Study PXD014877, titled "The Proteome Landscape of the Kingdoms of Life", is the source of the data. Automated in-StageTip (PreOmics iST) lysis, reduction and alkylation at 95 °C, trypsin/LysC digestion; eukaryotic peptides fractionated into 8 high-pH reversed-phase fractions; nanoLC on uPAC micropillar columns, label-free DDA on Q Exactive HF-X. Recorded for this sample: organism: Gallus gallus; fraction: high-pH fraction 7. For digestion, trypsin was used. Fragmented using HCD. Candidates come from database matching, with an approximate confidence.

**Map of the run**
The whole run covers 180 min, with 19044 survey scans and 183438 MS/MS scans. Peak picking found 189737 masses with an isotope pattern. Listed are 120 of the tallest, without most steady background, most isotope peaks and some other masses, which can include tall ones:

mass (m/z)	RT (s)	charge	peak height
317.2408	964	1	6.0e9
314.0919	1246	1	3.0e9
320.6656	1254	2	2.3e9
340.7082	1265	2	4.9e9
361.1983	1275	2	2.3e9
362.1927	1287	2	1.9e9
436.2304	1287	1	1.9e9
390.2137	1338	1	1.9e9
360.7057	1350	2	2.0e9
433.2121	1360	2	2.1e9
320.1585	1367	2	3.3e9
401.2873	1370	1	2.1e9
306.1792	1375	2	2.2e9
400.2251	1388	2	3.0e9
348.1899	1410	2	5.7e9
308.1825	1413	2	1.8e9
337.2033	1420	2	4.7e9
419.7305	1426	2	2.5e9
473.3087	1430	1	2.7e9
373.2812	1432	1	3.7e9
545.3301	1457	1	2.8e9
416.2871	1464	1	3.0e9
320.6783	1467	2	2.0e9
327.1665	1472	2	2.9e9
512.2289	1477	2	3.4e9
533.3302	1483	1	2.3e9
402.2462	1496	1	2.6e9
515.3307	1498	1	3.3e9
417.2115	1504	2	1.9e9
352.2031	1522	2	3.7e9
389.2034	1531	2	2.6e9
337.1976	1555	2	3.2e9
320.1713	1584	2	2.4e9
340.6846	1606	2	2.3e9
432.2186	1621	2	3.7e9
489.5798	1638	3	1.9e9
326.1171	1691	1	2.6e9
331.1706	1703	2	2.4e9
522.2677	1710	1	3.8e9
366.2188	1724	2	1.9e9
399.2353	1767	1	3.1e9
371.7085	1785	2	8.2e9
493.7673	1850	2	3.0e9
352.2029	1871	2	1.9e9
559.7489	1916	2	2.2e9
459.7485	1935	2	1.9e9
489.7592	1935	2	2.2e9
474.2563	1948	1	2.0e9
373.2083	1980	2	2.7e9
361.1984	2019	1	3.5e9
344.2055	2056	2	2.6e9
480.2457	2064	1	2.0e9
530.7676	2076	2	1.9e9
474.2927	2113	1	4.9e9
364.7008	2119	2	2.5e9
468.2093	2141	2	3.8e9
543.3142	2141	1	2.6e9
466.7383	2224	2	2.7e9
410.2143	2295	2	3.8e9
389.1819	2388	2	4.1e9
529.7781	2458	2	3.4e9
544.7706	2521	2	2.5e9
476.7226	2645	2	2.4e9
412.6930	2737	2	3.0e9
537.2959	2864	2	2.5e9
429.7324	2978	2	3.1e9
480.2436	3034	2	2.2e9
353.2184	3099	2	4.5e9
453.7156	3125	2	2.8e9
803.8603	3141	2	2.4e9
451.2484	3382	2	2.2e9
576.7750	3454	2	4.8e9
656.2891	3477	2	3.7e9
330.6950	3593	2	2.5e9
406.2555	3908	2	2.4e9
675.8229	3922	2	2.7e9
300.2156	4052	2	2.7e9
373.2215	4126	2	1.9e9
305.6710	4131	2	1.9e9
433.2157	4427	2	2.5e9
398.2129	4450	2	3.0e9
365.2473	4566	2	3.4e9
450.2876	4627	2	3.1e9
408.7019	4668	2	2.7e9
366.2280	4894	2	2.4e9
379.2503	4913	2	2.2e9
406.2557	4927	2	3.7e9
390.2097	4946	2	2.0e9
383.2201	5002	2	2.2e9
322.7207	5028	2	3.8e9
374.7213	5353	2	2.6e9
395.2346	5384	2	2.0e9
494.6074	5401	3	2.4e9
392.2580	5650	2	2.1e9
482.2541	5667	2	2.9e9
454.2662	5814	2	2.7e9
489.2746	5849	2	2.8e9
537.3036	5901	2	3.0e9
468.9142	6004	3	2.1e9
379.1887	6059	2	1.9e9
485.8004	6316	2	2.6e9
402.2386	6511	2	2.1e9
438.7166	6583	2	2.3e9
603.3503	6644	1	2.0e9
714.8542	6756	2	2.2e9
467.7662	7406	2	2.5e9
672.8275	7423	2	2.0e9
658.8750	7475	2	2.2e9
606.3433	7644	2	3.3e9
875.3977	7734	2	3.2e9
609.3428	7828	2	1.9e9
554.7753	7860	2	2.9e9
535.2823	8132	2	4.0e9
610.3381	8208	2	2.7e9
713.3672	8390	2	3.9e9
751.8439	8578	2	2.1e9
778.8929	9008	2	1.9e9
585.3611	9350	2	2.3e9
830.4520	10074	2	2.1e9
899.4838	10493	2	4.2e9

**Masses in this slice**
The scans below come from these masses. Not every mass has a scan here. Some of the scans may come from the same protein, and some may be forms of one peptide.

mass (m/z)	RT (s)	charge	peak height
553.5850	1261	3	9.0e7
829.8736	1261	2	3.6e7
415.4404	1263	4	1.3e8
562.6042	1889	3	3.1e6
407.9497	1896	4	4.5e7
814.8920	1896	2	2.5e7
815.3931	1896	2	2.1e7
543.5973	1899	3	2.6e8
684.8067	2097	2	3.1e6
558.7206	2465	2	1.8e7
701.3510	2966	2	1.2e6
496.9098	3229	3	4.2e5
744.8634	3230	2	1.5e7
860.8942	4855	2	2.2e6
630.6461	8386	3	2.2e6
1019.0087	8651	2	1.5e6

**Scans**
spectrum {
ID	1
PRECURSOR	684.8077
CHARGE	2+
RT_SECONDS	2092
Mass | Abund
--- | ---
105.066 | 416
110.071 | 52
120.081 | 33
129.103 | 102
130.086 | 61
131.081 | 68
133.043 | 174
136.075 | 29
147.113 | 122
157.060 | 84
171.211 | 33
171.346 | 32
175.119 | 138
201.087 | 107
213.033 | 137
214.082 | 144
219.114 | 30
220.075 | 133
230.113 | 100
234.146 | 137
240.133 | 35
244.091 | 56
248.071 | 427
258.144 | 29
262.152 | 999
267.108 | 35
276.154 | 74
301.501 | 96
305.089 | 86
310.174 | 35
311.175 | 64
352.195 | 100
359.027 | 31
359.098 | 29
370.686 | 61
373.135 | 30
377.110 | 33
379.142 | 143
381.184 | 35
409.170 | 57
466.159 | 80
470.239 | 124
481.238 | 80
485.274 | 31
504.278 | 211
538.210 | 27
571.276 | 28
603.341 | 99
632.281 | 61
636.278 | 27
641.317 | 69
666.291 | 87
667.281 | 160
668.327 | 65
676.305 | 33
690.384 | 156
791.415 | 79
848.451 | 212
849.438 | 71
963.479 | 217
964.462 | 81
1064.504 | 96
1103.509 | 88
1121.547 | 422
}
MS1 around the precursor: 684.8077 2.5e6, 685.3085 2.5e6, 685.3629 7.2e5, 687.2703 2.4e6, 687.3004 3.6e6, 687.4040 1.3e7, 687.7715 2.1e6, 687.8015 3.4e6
Likeliest peptide: SC[+57.0215]GTDGTSVGNVSK - near certain, 99%
Protein: Family with sequence similarity 129 member A (FAM129A, A0A8V0YCB0)
Annotated peaks:
* 129.103 = y1-H2O
* 130.086 = y1-NH3
* 133.043 = C(cam) immonium
* 147.113 = y1
* 220.075 = a2
* 234.146 = y2
* 248.071 = b2
* 305.089 = b3
* 504.278 = y5
* 603.341 = y6
* 632.281 = y13-H2O++
* 676.305 = prec-NH3++
* 690.384 = y7
* 848.451 = y9
* 963.479 = y10
* 1121.547 = y12

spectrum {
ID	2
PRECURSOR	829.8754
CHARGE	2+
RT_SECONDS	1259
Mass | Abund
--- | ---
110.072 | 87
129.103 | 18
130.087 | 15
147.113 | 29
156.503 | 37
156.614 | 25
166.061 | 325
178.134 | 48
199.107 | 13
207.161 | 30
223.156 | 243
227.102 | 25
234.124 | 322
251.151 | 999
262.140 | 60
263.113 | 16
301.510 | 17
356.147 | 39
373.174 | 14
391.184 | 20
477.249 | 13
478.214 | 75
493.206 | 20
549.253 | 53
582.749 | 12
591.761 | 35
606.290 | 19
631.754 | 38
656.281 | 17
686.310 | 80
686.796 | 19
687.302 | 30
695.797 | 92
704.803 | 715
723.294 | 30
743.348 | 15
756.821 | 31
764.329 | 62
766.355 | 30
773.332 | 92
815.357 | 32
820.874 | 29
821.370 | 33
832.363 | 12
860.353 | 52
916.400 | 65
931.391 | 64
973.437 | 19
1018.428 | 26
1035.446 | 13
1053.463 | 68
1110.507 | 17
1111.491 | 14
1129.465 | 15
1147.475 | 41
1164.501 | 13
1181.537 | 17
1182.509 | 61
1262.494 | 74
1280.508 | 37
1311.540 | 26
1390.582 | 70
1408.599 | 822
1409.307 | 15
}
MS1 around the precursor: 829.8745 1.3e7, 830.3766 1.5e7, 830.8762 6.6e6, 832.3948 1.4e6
Likeliest peptide: LHPEEHTEHASEDK - near certain, 99%
Protein: Family with sequence similarity 129 member A (FAM129A, A0A8V0YCB0)
Annotated peaks:
* 110.072 = H immonium
* 129.103 = y1-H2O
* 130.087 = y1-NH3
* 147.113 = y1
* 199.107 = int PE-CO
* 223.156 = a2
* 227.102 = int PE
* 251.151 = b2
* 262.140 = y2
* 356.147 = int PEE
* 373.174 = y3-H2O
* 391.184 = y3
* 477.249 = b4
* 478.214 = y4
* 493.206 = int HPEE
* 549.253 = y5
* 582.749 = y10-H2O++
* 591.761 = y10++
* 606.290 = b5
* 656.281 = y11++
* 686.310 = y6
* 695.797 = y12-H2O++
* 704.803 = y12++
* 723.294 = int PEEHTE
* 743.348 = b6
* 756.821 = b13++
* 764.329 = y13-H2O++
* 773.332 = y13++
* 815.357 = y7
* 820.874 = prec-H2O++
* 821.370 = prec-NH3++
* 916.400 = y8
* 973.437 = b8
* 1035.446 = y9-H2O
* 1053.463 = y9
* 1110.507 = b9
* 1164.501 = y10-H2O
* 1181.537 = b10
* 1182.509 = y10
* 1311.540 = y11
* 1390.582 = y12-H2O
* 1408.599 = y12

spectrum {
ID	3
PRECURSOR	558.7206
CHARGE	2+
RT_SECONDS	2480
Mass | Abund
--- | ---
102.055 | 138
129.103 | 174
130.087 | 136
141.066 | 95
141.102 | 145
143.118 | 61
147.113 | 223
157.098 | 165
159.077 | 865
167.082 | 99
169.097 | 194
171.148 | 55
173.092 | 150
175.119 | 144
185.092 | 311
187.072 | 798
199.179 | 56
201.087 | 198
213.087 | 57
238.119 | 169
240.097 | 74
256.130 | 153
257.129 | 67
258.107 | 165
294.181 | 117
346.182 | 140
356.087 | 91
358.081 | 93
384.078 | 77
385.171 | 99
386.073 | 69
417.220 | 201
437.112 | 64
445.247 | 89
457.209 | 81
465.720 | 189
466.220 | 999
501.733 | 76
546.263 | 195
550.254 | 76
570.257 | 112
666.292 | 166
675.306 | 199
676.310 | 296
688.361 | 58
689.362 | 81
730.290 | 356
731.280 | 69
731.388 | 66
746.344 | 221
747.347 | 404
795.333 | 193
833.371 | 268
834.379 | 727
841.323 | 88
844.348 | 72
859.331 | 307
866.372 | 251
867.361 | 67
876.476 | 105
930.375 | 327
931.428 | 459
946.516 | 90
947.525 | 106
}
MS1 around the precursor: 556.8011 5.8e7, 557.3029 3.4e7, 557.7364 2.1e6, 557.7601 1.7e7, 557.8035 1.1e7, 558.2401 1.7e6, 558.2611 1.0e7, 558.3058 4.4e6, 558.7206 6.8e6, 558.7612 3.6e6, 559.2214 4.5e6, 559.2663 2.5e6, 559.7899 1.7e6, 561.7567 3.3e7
Likeliest peptide: DAAEC[+57.0215]M[+15.9949]EFK - near certain, 99%
Protein: Family with sequence similarity 129 member A (FAM129A, A0A8V0YCB0)
Annotated peaks:
* 102.055 = E immonium
* 129.103 = y1-H2O
* 130.087 = y1-NH3
* 147.113 = y1
* 159.077 = a2
* 187.072 = b2
* 240.097 = b3-H2O
* 258.107 = b3
* 294.181 = y2
* 570.257 = y4
* 666.292 = y5-CH4SO
* 730.290 = y5
* 795.333 = y6-CH4SO
* 841.323 = y6-H2O
* 859.331 = y6
* 866.372 = y7-CH4SO
* 930.375 = y7

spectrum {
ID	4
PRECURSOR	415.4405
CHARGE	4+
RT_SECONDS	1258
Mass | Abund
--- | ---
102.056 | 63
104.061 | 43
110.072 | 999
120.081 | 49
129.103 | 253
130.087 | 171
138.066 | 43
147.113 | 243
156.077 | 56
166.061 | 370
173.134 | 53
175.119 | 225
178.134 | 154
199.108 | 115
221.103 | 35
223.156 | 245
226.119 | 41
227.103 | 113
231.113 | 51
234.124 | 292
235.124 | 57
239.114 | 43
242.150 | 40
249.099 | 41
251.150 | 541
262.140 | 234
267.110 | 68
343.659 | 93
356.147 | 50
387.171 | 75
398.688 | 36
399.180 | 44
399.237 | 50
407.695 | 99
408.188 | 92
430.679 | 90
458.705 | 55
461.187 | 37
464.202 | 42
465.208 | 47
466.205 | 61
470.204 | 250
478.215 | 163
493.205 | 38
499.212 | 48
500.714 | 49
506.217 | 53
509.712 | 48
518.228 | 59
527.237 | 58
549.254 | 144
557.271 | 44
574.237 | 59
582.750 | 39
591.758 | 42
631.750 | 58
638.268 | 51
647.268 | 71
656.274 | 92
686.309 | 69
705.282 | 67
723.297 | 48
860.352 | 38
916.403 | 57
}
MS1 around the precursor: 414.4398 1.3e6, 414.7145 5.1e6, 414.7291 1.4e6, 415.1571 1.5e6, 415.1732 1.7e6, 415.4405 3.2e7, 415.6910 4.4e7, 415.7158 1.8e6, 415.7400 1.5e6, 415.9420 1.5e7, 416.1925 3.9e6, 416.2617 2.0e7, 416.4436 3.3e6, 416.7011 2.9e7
The same neutral mass as scan 2, at another charge and at about the same time. Recurring here: that scan's y1, y2, y4, y5, y6, y8, y10++ and y11++.
Likeliest peptide: LHPEEHTEHASEDK - near certain, 99%
Protein: Family with sequence similarity 129 member A (FAM129A, A0A8V0YCB0)
Annotated peaks:
* 102.056 = E immonium
* 110.072 = H immonium
* 129.103 = y1-H2O
* 130.087 = y1-NH3
* 147.113 = y1
* 199.108 = int PE-CO
* 221.103 = int HT-H2O
* 223.156 = a2
* 227.103 = int PE
* 239.114 = int HT
* 249.099 = int EH-H2O
* 251.150 = b2
* 262.140 = y2
* 267.110 = int EH
* 343.659 = y6++
* 356.147 = int PEE
* 387.171 = y13++++
* 399.180 = y7-H2O++
* 458.705 = y8++
* 461.187 = y4-NH3
* 470.204 = y12+++
* 478.215 = y4
* 493.205 = int HPEE
* 518.228 = y9-H2O++
* 527.237 = y9++
* 549.254 = y5
* 582.750 = y10-H2O++
* 591.758 = y10++
* 647.268 = y11-H2O++
* 656.274 = y11++
* 686.309 = y6
* 723.297 = int PEEHTE
* 916.403 = y8

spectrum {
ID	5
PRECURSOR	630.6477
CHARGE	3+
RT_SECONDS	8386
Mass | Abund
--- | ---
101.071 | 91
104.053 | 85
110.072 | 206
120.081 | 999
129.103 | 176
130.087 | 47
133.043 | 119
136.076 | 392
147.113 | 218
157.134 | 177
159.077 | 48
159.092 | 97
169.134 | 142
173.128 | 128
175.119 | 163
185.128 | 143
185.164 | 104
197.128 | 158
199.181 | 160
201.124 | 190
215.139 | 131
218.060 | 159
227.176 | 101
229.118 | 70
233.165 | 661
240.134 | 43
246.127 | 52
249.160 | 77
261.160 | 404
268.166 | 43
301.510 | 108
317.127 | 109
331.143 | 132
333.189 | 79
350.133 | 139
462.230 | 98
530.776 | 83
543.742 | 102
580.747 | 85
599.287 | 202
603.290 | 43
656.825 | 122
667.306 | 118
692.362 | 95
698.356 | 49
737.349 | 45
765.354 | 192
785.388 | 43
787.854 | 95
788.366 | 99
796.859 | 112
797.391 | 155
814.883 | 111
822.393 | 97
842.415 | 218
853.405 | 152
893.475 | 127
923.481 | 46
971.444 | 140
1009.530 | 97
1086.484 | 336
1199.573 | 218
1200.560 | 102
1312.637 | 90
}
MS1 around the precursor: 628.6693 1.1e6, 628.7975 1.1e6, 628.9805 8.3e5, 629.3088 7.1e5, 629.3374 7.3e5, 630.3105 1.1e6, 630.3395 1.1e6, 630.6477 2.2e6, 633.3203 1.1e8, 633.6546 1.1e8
Likeliest peptide: FLVGC[+57.0215]LLDEGSVHEASR picked at isotope +1 - near certain, 99%
Protein: SPG11 vesicle trafficking associated, spatacsin (SPG11, A0A8V0Z1S5)
Annotated peaks:
* 110.072 = H immonium
* 120.081 = F immonium
* 133.043 = C(cam) immonium
* 159.077 = int AS
* 175.119 = y1
* 199.181 = int LL-CO
* 201.124 = int LD-CO
* 218.060 = int GC[+57.0215]
* 227.176 = int LL
* 229.118 = int LD
* 233.165 = a2
* 261.160 = b2
* 317.127 = int VGC[+57.0215]
* 331.143 = int GC[+57.0215]L
* 333.189 = y3
* 462.230 = y4
* 543.742 = y10++
* 599.287 = y5
* 656.825 = y12++
* 698.356 = y6
* 765.354 = y14++
* 785.388 = y7
* 814.883 = y15++
* 842.415 = y8
* 971.444 = y9
* 1086.484 = y10
* 1199.573 = y11
* 1312.637 = y12

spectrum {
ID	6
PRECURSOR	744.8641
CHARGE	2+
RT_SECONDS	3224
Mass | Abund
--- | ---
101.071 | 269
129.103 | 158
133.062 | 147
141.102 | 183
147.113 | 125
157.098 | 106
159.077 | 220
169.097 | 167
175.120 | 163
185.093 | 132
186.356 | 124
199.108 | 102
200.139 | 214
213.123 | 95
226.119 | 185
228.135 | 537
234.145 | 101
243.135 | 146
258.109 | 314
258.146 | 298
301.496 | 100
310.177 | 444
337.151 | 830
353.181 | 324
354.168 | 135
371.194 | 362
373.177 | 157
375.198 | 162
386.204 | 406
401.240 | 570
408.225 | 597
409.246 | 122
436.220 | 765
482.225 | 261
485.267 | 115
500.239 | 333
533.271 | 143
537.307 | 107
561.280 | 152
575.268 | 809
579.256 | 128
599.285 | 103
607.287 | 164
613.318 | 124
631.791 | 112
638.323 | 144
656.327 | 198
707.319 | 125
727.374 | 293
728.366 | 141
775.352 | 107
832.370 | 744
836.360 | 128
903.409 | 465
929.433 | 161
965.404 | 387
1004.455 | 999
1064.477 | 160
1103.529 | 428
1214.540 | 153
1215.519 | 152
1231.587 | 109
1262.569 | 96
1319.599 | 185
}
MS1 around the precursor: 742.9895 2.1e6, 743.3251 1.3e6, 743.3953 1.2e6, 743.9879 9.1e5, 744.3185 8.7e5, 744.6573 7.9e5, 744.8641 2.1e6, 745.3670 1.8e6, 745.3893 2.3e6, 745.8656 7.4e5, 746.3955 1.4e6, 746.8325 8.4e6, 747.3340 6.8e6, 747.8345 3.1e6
Likeliest peptide: SAVQVTAGAEPDESK - near certain, 99%
Protein: Family with sequence similarity 129 member A (FAM129A, A0A8V0YCB0)
Annotated peaks:
* 101.071 = Q immonium
* 129.103 = y1-H2O
* 147.113 = y1
* 159.077 = b2
* 234.145 = y2
* 258.109 = int GAE
* 258.146 = b3
* 386.204 = b4
* 575.268 = y5
* 607.287 = y12-H2O++
* 775.352 = y7
* 832.370 = y8
* 903.409 = y9
* 1004.455 = y10
* 1103.529 = y11
* 1231.587 = y12

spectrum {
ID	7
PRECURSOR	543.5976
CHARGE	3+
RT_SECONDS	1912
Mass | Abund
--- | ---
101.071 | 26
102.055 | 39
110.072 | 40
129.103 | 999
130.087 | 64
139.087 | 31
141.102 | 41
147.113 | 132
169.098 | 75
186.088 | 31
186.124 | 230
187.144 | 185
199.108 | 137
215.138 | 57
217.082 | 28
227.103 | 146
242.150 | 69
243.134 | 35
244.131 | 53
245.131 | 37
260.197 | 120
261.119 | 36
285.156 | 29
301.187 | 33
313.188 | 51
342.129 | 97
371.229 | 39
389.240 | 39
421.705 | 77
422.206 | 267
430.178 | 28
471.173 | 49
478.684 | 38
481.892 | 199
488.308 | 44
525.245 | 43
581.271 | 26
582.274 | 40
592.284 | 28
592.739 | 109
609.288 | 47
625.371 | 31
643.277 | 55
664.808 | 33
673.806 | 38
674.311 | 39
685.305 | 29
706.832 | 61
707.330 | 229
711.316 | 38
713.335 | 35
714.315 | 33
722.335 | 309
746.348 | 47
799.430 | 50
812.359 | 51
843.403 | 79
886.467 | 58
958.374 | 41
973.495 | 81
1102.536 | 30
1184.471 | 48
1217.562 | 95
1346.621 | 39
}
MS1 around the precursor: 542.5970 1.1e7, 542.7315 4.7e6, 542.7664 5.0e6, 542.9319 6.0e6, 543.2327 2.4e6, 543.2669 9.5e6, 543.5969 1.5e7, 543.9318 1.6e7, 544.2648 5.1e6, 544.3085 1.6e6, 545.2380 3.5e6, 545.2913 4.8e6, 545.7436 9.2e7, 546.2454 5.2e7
Likeliest peptide: GKPEDESSSSHVEIK - near certain, 99%
Protein: Family with sequence similarity 129 member A (FAM129A, A0A8V0YCB0)
Annotated peaks:
* 102.055 = E immonium
* 110.072 = H immonium
* 129.103 = y1-H2O
* 130.087 = y1-NH3
* 147.113 = y1
* 169.098 = b2-NH3
* 186.124 = b2
* 260.197 = y2
* 313.188 = y5++
* 342.129 = int PED
* 371.229 = y3-H2O
* 389.240 = y3
* 471.173 = int PEDE
* 481.892 = y13+++
* 488.308 = y4
* 609.288 = y11++
* 625.371 = y5
* 664.808 = y12-H2O++
* 673.806 = y12++
* 674.311 = y12++ M+1
* 685.305 = b13++
* 713.335 = y13-H2O++
* 722.335 = y13++
* 799.430 = y7
* 886.467 = y8
* 973.495 = y9
* 1102.536 = y10
* 1217.562 = y11
* 1346.621 = y12

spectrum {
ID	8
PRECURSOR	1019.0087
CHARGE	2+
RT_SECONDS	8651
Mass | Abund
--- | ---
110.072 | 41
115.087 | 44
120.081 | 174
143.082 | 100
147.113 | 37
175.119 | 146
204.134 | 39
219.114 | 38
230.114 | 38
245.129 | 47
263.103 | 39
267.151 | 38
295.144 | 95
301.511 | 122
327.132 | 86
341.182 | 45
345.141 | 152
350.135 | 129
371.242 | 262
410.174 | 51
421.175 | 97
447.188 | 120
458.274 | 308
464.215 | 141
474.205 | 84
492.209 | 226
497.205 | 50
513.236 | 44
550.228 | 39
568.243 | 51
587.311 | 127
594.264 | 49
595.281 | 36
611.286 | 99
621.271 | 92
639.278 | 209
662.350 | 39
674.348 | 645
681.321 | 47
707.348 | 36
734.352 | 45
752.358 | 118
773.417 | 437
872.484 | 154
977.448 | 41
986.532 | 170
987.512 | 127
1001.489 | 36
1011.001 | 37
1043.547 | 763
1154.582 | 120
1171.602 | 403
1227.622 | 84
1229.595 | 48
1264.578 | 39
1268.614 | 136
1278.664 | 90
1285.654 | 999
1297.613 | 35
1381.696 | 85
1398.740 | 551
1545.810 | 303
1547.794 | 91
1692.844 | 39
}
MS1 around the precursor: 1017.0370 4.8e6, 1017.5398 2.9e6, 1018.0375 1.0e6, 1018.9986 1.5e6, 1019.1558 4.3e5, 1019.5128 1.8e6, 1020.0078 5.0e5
Likeliest peptide: AASDFFLNQGNVVSESPVR - near certain, 99%
Protein: SPG11 vesicle trafficking associated, spatacsin (SPG11, A0A8V0Z1S5)
Annotated peaks:
* 115.087 = a2
* 120.081 = F immonium
* 143.082 = b2
* 175.119 = y1
* 230.114 = b3
* 263.103 = int DF
* 267.151 = int FF-CO
* 295.144 = int FF
* 327.132 = b4-H2O
* 345.141 = b4
* 350.135 = int SDF
* 371.242 = y3
* 410.174 = int DFF
* 421.175 = int ASDF
* 458.274 = y4
* 464.215 = a5
* 474.205 = b5-H2O
* 492.209 = b5
* 497.205 = int SDFF
* 587.311 = y5
* 611.286 = a6
* 621.271 = b6-H2O
* 639.278 = b6
* 674.348 = y6
* 734.352 = b7-H2O
* 752.358 = b7
* 773.417 = y7
* 872.484 = y8
* 977.448 = b9-NH3
* 986.532 = y9
* 1043.547 = y10
* 1154.582 = y11-NH3
* 1171.602 = y11
* 1264.578 = b12
* 1268.614 = y12-NH3
* 1285.654 = y12
* 1381.696 = y13-NH3
* 1398.740 = y13
* 1545.810 = y14

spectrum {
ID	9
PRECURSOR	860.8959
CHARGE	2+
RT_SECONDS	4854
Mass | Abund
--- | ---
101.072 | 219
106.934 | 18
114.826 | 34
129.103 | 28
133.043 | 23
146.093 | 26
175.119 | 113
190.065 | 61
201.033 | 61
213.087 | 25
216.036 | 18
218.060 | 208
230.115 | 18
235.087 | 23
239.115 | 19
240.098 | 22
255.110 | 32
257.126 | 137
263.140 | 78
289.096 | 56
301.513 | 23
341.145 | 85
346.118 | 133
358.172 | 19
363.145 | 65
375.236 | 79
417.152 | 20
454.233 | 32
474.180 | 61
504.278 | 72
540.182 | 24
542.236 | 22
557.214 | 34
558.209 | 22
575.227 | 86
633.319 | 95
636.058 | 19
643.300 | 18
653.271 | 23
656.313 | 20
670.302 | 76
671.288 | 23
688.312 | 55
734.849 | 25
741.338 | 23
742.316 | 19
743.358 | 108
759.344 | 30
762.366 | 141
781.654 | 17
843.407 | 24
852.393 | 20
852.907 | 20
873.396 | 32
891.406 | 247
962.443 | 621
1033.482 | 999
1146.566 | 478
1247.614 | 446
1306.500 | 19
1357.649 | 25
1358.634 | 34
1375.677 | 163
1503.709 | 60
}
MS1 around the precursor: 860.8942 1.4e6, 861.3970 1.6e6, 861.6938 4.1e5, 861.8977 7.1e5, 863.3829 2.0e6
Likeliest peptide: GC[+57.0215]QQTLAAEEEESLR - near certain, 99%
Protein: SPG11 vesicle trafficking associated, spatacsin (SPG11, A0A8V0Z1S5)
Annotated peaks:
* 101.072 = Q immonium
* 133.043 = C(cam) immonium
* 175.119 = y1
* 190.065 = a2
* 218.060 = b2
* 230.115 = int QT
* 257.126 = int QQ
* 289.096 = int C[+57.0215]Q
* 346.118 = b3
* 358.172 = int QQT
* 375.236 = y3
* 474.180 = b4
* 504.278 = y4
* 557.214 = b5-H2O
* 575.227 = b5
* 633.319 = y5
* 670.302 = b6-H2O
* 671.288 = b6-NH3
* 688.312 = b6
* 741.338 = b7-H2O
* 742.316 = b7-NH3
* 743.358 = y13-H2O++
* 759.344 = b7
* 762.366 = y6
* 873.396 = y7-H2O
* 891.406 = y7
* 962.443 = y8
* 1033.482 = y9
* 1146.566 = y10
* 1247.614 = y11
* 1357.649 = y12-H2O
* 1358.634 = y12-NH3
* 1375.677 = y12

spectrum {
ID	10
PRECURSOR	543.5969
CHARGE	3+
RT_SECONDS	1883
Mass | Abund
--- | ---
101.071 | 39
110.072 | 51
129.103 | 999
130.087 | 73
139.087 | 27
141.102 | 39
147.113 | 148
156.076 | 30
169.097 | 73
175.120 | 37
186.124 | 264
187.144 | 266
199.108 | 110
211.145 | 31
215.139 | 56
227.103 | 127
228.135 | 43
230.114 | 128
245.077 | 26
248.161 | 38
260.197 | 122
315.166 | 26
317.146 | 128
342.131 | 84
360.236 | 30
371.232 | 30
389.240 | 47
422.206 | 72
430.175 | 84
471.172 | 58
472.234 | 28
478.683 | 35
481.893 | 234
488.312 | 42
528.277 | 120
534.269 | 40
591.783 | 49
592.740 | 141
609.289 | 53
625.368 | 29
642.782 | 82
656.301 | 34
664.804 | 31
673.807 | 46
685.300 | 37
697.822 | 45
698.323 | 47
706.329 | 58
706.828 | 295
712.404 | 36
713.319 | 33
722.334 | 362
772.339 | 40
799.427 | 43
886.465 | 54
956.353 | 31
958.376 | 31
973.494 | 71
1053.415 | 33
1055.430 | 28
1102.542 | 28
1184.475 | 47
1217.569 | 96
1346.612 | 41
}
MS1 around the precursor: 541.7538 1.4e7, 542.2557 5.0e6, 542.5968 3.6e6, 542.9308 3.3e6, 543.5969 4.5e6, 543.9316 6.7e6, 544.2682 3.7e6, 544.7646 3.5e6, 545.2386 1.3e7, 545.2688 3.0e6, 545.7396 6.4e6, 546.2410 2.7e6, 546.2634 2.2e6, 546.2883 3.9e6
Same precursor as scan 7 and at about the same time. Recurring here: that scan's y9, y10, y11, y11++, y12, y12++, y13++ and y13+++.
Likeliest peptide: GKPEDESSSSHVEIK - near certain, 99%
Protein: Family with sequence similarity 129 member A (FAM129A, A0A8V0YCB0)
Annotated peaks:
* 110.072 = H immonium
* 129.103 = y1-H2O
* 130.087 = y1-NH3
* 147.113 = y1
* 169.097 = b2-NH3
* 186.124 = b2
* 260.197 = y2
* 342.131 = int PED
* 371.232 = y3-H2O
* 389.240 = y3
* 471.172 = int PEDE
* 481.893 = y13+++
* 488.312 = y4
* 609.289 = y11++
* 625.368 = y5
* 664.804 = y12-H2O++
* 673.807 = y12++
* 685.300 = b13++
* 712.404 = y6
* 722.334 = y13++
* 799.427 = y7
* 886.465 = y8
* 973.494 = y9
* 1102.542 = y10
* 1217.569 = y11
* 1346.612 = y12

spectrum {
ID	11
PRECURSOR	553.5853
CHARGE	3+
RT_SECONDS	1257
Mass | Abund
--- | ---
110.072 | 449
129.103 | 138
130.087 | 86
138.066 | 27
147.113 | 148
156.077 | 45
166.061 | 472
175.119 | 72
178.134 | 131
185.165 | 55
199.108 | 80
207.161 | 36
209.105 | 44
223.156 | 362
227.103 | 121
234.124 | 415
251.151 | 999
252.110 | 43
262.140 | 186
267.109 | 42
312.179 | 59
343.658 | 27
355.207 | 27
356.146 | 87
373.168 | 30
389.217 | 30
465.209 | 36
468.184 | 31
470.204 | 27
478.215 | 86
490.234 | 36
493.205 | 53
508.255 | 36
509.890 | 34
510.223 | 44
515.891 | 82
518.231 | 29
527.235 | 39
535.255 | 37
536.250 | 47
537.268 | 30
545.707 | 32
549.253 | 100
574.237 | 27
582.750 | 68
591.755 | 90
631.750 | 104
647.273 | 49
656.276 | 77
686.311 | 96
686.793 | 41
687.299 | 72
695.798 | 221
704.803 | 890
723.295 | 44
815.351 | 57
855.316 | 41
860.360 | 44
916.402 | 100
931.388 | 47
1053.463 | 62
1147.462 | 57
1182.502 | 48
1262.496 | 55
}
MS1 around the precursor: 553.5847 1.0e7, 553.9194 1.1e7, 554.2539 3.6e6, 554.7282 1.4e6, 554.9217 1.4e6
Same neutral mass as scan 4, in a different charge state and at about the same time. The peaks in common include that scan's y5, y6, y6++, y8, y9++, y10++, y11++ and y12+++.
Likeliest peptide: LHPEEHTEHASEDK - near certain, 99%
Protein: Family with sequence similarity 129 member A (FAM129A, A0A8V0YCB0)
Annotated peaks:
* 110.072 = H immonium
* 129.103 = y1-H2O
* 130.087 = y1-NH3
* 147.113 = y1
* 199.108 = int PE-CO
* 209.105 = int HA
* 223.156 = a2
* 227.103 = int PE
* 251.151 = b2
* 262.140 = y2
* 267.109 = int EH
* 343.658 = y6++
* 356.146 = int PEE
* 373.168 = y3-H2O
* 470.204 = y12+++
* 478.215 = y4
* 493.205 = int HPEE
* 515.891 = y13+++
* 518.231 = y9-H2O++
* 527.235 = y9++
* 549.253 = y5
* 582.750 = y10-H2O++
* 591.755 = y10++
* 647.273 = y11-H2O++
* 656.276 = y11++
* 686.311 = y6
* 695.798 = y12-H2O++
* 704.803 = y12++
* 723.295 = int PEEHTE
* 815.351 = y7
* 916.402 = y8
* 1053.463 = y9
* 1182.502 = y10

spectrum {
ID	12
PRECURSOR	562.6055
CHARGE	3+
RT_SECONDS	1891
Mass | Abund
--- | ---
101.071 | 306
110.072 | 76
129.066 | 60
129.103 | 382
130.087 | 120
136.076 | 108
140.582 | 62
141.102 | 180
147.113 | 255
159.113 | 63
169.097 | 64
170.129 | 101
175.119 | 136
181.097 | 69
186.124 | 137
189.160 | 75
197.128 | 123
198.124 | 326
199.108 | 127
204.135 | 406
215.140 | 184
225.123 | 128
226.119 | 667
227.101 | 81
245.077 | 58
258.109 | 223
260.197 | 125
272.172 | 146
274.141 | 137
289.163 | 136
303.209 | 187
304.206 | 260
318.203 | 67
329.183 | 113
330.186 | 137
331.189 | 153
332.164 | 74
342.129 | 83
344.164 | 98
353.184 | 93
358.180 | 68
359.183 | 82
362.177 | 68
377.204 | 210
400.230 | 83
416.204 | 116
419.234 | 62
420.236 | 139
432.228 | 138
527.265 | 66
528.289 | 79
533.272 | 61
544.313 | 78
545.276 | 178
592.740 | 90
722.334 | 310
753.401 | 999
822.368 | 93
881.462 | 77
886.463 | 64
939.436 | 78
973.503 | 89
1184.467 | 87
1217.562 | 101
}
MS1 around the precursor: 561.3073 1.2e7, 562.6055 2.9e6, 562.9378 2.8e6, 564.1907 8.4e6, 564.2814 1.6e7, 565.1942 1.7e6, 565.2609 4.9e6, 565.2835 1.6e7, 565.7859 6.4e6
Likeliest peptide: GK[+57.0215]PEDESSSSHVEIK - long shot, 30%
Protein: Family with sequence similarity 129 member A (FAM129A, A0A8V0YCB0), if the peptide is right
Annotated peaks:
* 110.072 = H immonium
* 129.103 = y1-H2O
* 130.087 = y1-NH3
* 147.113 = y1
* 226.119 = b2-NH3
* 260.197 = y2
* 722.334 = y13++
* 886.463 = y8
* 973.503 = y9
* 1217.562 = y11

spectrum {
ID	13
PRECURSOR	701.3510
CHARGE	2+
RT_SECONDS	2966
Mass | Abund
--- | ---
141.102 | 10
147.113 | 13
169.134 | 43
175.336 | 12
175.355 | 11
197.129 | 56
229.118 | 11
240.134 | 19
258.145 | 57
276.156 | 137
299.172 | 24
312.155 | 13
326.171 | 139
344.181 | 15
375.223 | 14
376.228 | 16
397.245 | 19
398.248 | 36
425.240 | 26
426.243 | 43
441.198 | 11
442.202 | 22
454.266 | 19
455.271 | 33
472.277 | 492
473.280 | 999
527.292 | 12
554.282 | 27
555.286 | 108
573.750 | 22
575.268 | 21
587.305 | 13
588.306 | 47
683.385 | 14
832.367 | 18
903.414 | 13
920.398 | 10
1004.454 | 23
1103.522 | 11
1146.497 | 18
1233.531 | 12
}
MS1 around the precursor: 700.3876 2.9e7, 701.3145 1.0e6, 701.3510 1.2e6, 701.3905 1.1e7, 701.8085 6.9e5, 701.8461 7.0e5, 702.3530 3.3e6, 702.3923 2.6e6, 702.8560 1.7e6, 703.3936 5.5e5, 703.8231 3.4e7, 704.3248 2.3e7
Likeliest peptide: VEDVIQMDPVEK - likely, 80%
Annotated peaks:
* 147.113 = y1
* 229.118 = b2
* 258.145 = y2-H2O
* 276.156 = y2
* 312.155 = int DPV
* 326.171 = int PVE
* 375.223 = y3
* 441.198 = int DPVE
* 454.266 = y4-H2O
* 472.277 = y4
* 587.305 = y5

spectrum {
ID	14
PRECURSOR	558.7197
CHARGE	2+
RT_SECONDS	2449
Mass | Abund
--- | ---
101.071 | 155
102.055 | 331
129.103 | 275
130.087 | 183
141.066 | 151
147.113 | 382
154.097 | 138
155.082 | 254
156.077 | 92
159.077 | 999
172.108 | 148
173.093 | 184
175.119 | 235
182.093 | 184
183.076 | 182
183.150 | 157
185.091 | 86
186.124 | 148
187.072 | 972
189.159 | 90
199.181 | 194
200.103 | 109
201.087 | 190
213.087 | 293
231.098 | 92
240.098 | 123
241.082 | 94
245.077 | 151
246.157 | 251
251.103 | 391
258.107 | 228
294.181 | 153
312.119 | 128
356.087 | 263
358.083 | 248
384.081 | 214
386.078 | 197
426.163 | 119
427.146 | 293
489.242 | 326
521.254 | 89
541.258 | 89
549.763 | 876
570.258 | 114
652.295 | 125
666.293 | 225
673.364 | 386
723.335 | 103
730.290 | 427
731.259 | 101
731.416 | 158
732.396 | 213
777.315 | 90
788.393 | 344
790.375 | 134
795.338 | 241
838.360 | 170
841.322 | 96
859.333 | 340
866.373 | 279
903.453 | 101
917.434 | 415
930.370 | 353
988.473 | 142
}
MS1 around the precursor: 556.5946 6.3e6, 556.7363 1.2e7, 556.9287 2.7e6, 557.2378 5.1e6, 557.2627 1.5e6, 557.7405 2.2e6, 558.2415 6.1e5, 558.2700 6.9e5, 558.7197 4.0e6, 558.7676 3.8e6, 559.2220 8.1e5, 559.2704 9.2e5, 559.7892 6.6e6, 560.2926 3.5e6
Same precursor as scan 3. Recurring here: scan 3's b2, b3, y1, y2, y4, y5, y6 and y7.
Likeliest peptide: DAAEC[+57.0215]M[+15.9949]EFK - near certain, 99%
Protein: Family with sequence similarity 129 member A (FAM129A, A0A8V0YCB0)
Annotated peaks:
* 102.055 = E immonium
* 129.103 = y1-H2O
* 130.087 = y1-NH3
* 147.113 = y1
* 159.077 = a2
* 187.072 = b2
* 240.098 = b3-H2O
* 258.107 = b3
* 294.181 = y2
* 570.258 = y4
* 666.293 = y5-CH4SO
* 730.290 = y5
* 795.338 = y6-CH4SO
* 841.322 = y6-H2O
* 859.333 = y6
* 866.373 = y7-CH4SO
* 930.370 = y7

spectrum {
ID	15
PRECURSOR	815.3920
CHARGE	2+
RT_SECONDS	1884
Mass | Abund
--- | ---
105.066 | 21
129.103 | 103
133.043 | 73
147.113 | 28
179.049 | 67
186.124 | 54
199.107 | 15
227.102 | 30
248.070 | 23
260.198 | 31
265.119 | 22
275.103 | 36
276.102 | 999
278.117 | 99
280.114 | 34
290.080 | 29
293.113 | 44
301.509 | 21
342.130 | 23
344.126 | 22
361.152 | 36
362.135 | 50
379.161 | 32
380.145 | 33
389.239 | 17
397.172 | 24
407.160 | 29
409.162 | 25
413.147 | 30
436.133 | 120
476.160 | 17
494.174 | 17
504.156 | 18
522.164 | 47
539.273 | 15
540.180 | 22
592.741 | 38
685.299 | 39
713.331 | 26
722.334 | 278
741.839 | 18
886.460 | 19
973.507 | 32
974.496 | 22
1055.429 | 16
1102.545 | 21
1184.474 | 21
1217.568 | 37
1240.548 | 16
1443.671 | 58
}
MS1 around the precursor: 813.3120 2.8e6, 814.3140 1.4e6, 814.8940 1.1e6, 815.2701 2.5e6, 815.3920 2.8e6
Likeliest peptide: GKPEDESSSSHVEIK picked at isotope +1 - near certain, 99%
Protein: Family with sequence similarity 129 member A (FAM129A, A0A8V0YCB0)
Annotated peaks:
* 129.103 = y1-H2O
* 147.113 = y1
* 186.124 = b2
* 260.198 = y2
* 342.130 = int PED
* 389.239 = y3
* 407.160 = b8-NH3++
* 685.299 = b13++
* 713.331 = y13-H2O++
* 722.334 = y13++
* 741.839 = b14++
* 886.460 = y8
* 973.507 = y9
* 1102.545 = y10
* 1217.568 = y11
* 1240.548 = b12
* 1443.671 = y13

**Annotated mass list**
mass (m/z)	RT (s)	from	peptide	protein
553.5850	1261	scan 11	LHPEEHTEHASEDK	FAM129A
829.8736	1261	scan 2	LHPEEHTEHASEDK	FAM129A
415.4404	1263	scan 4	LHPEEHTEHASEDK	FAM129A
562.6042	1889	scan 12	GK[+57.0215]PEDESSSSHVEIK (only a guess)	FAM129A, if the peptide is right
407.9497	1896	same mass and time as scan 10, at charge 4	GKPEDESSSSHVEIK	FAM129A
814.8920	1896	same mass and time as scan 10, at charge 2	GKPEDESSSSHVEIK	FAM129A
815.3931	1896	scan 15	GKPEDESSSSHVEIK picked at isotope +1	FAM129A
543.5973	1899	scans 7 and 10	GKPEDESSSSHVEIK	FAM129A
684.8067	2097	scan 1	SC[+57.0215]GTDGTSVGNVSK	FAM129A
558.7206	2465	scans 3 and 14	DAAEC[+57.0215]M[+15.9949]EFK	FAM129A
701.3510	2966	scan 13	VEDVIQMDPVEK (uncertain)	-
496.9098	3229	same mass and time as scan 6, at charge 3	SAVQVTAGAEPDESK	FAM129A
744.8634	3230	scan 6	SAVQVTAGAEPDESK	FAM129A
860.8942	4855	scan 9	GC[+57.0215]QQTLAAEEEESLR	SPG11
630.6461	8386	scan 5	FLVGC[+57.0215]LLDEGSVHEASR picked at isotope +1	SPG11
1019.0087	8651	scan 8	AASDFFLNQGNVVSESPVR	SPG11

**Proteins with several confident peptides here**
- Scans 1, 2, 3, 4, 6, 7, 10, 11, 14 and 15: 5 peptides of Family with sequence similarity 129 member A (FAM129A, A0A8V0YCB0). These scans cover residues 959-967, 973-986, 1030-1043 and 1107-1136 of its 1160 residues. Scan 12 may belong here too.
- Scans 5, 8 and 9: 3 peptides of SPG11 vesicle trafficking associated, spatacsin (SPG11, A0A8V0Z1S5). These scans cover residues 1729-1747 and 1848-1879 of its 2425 residues.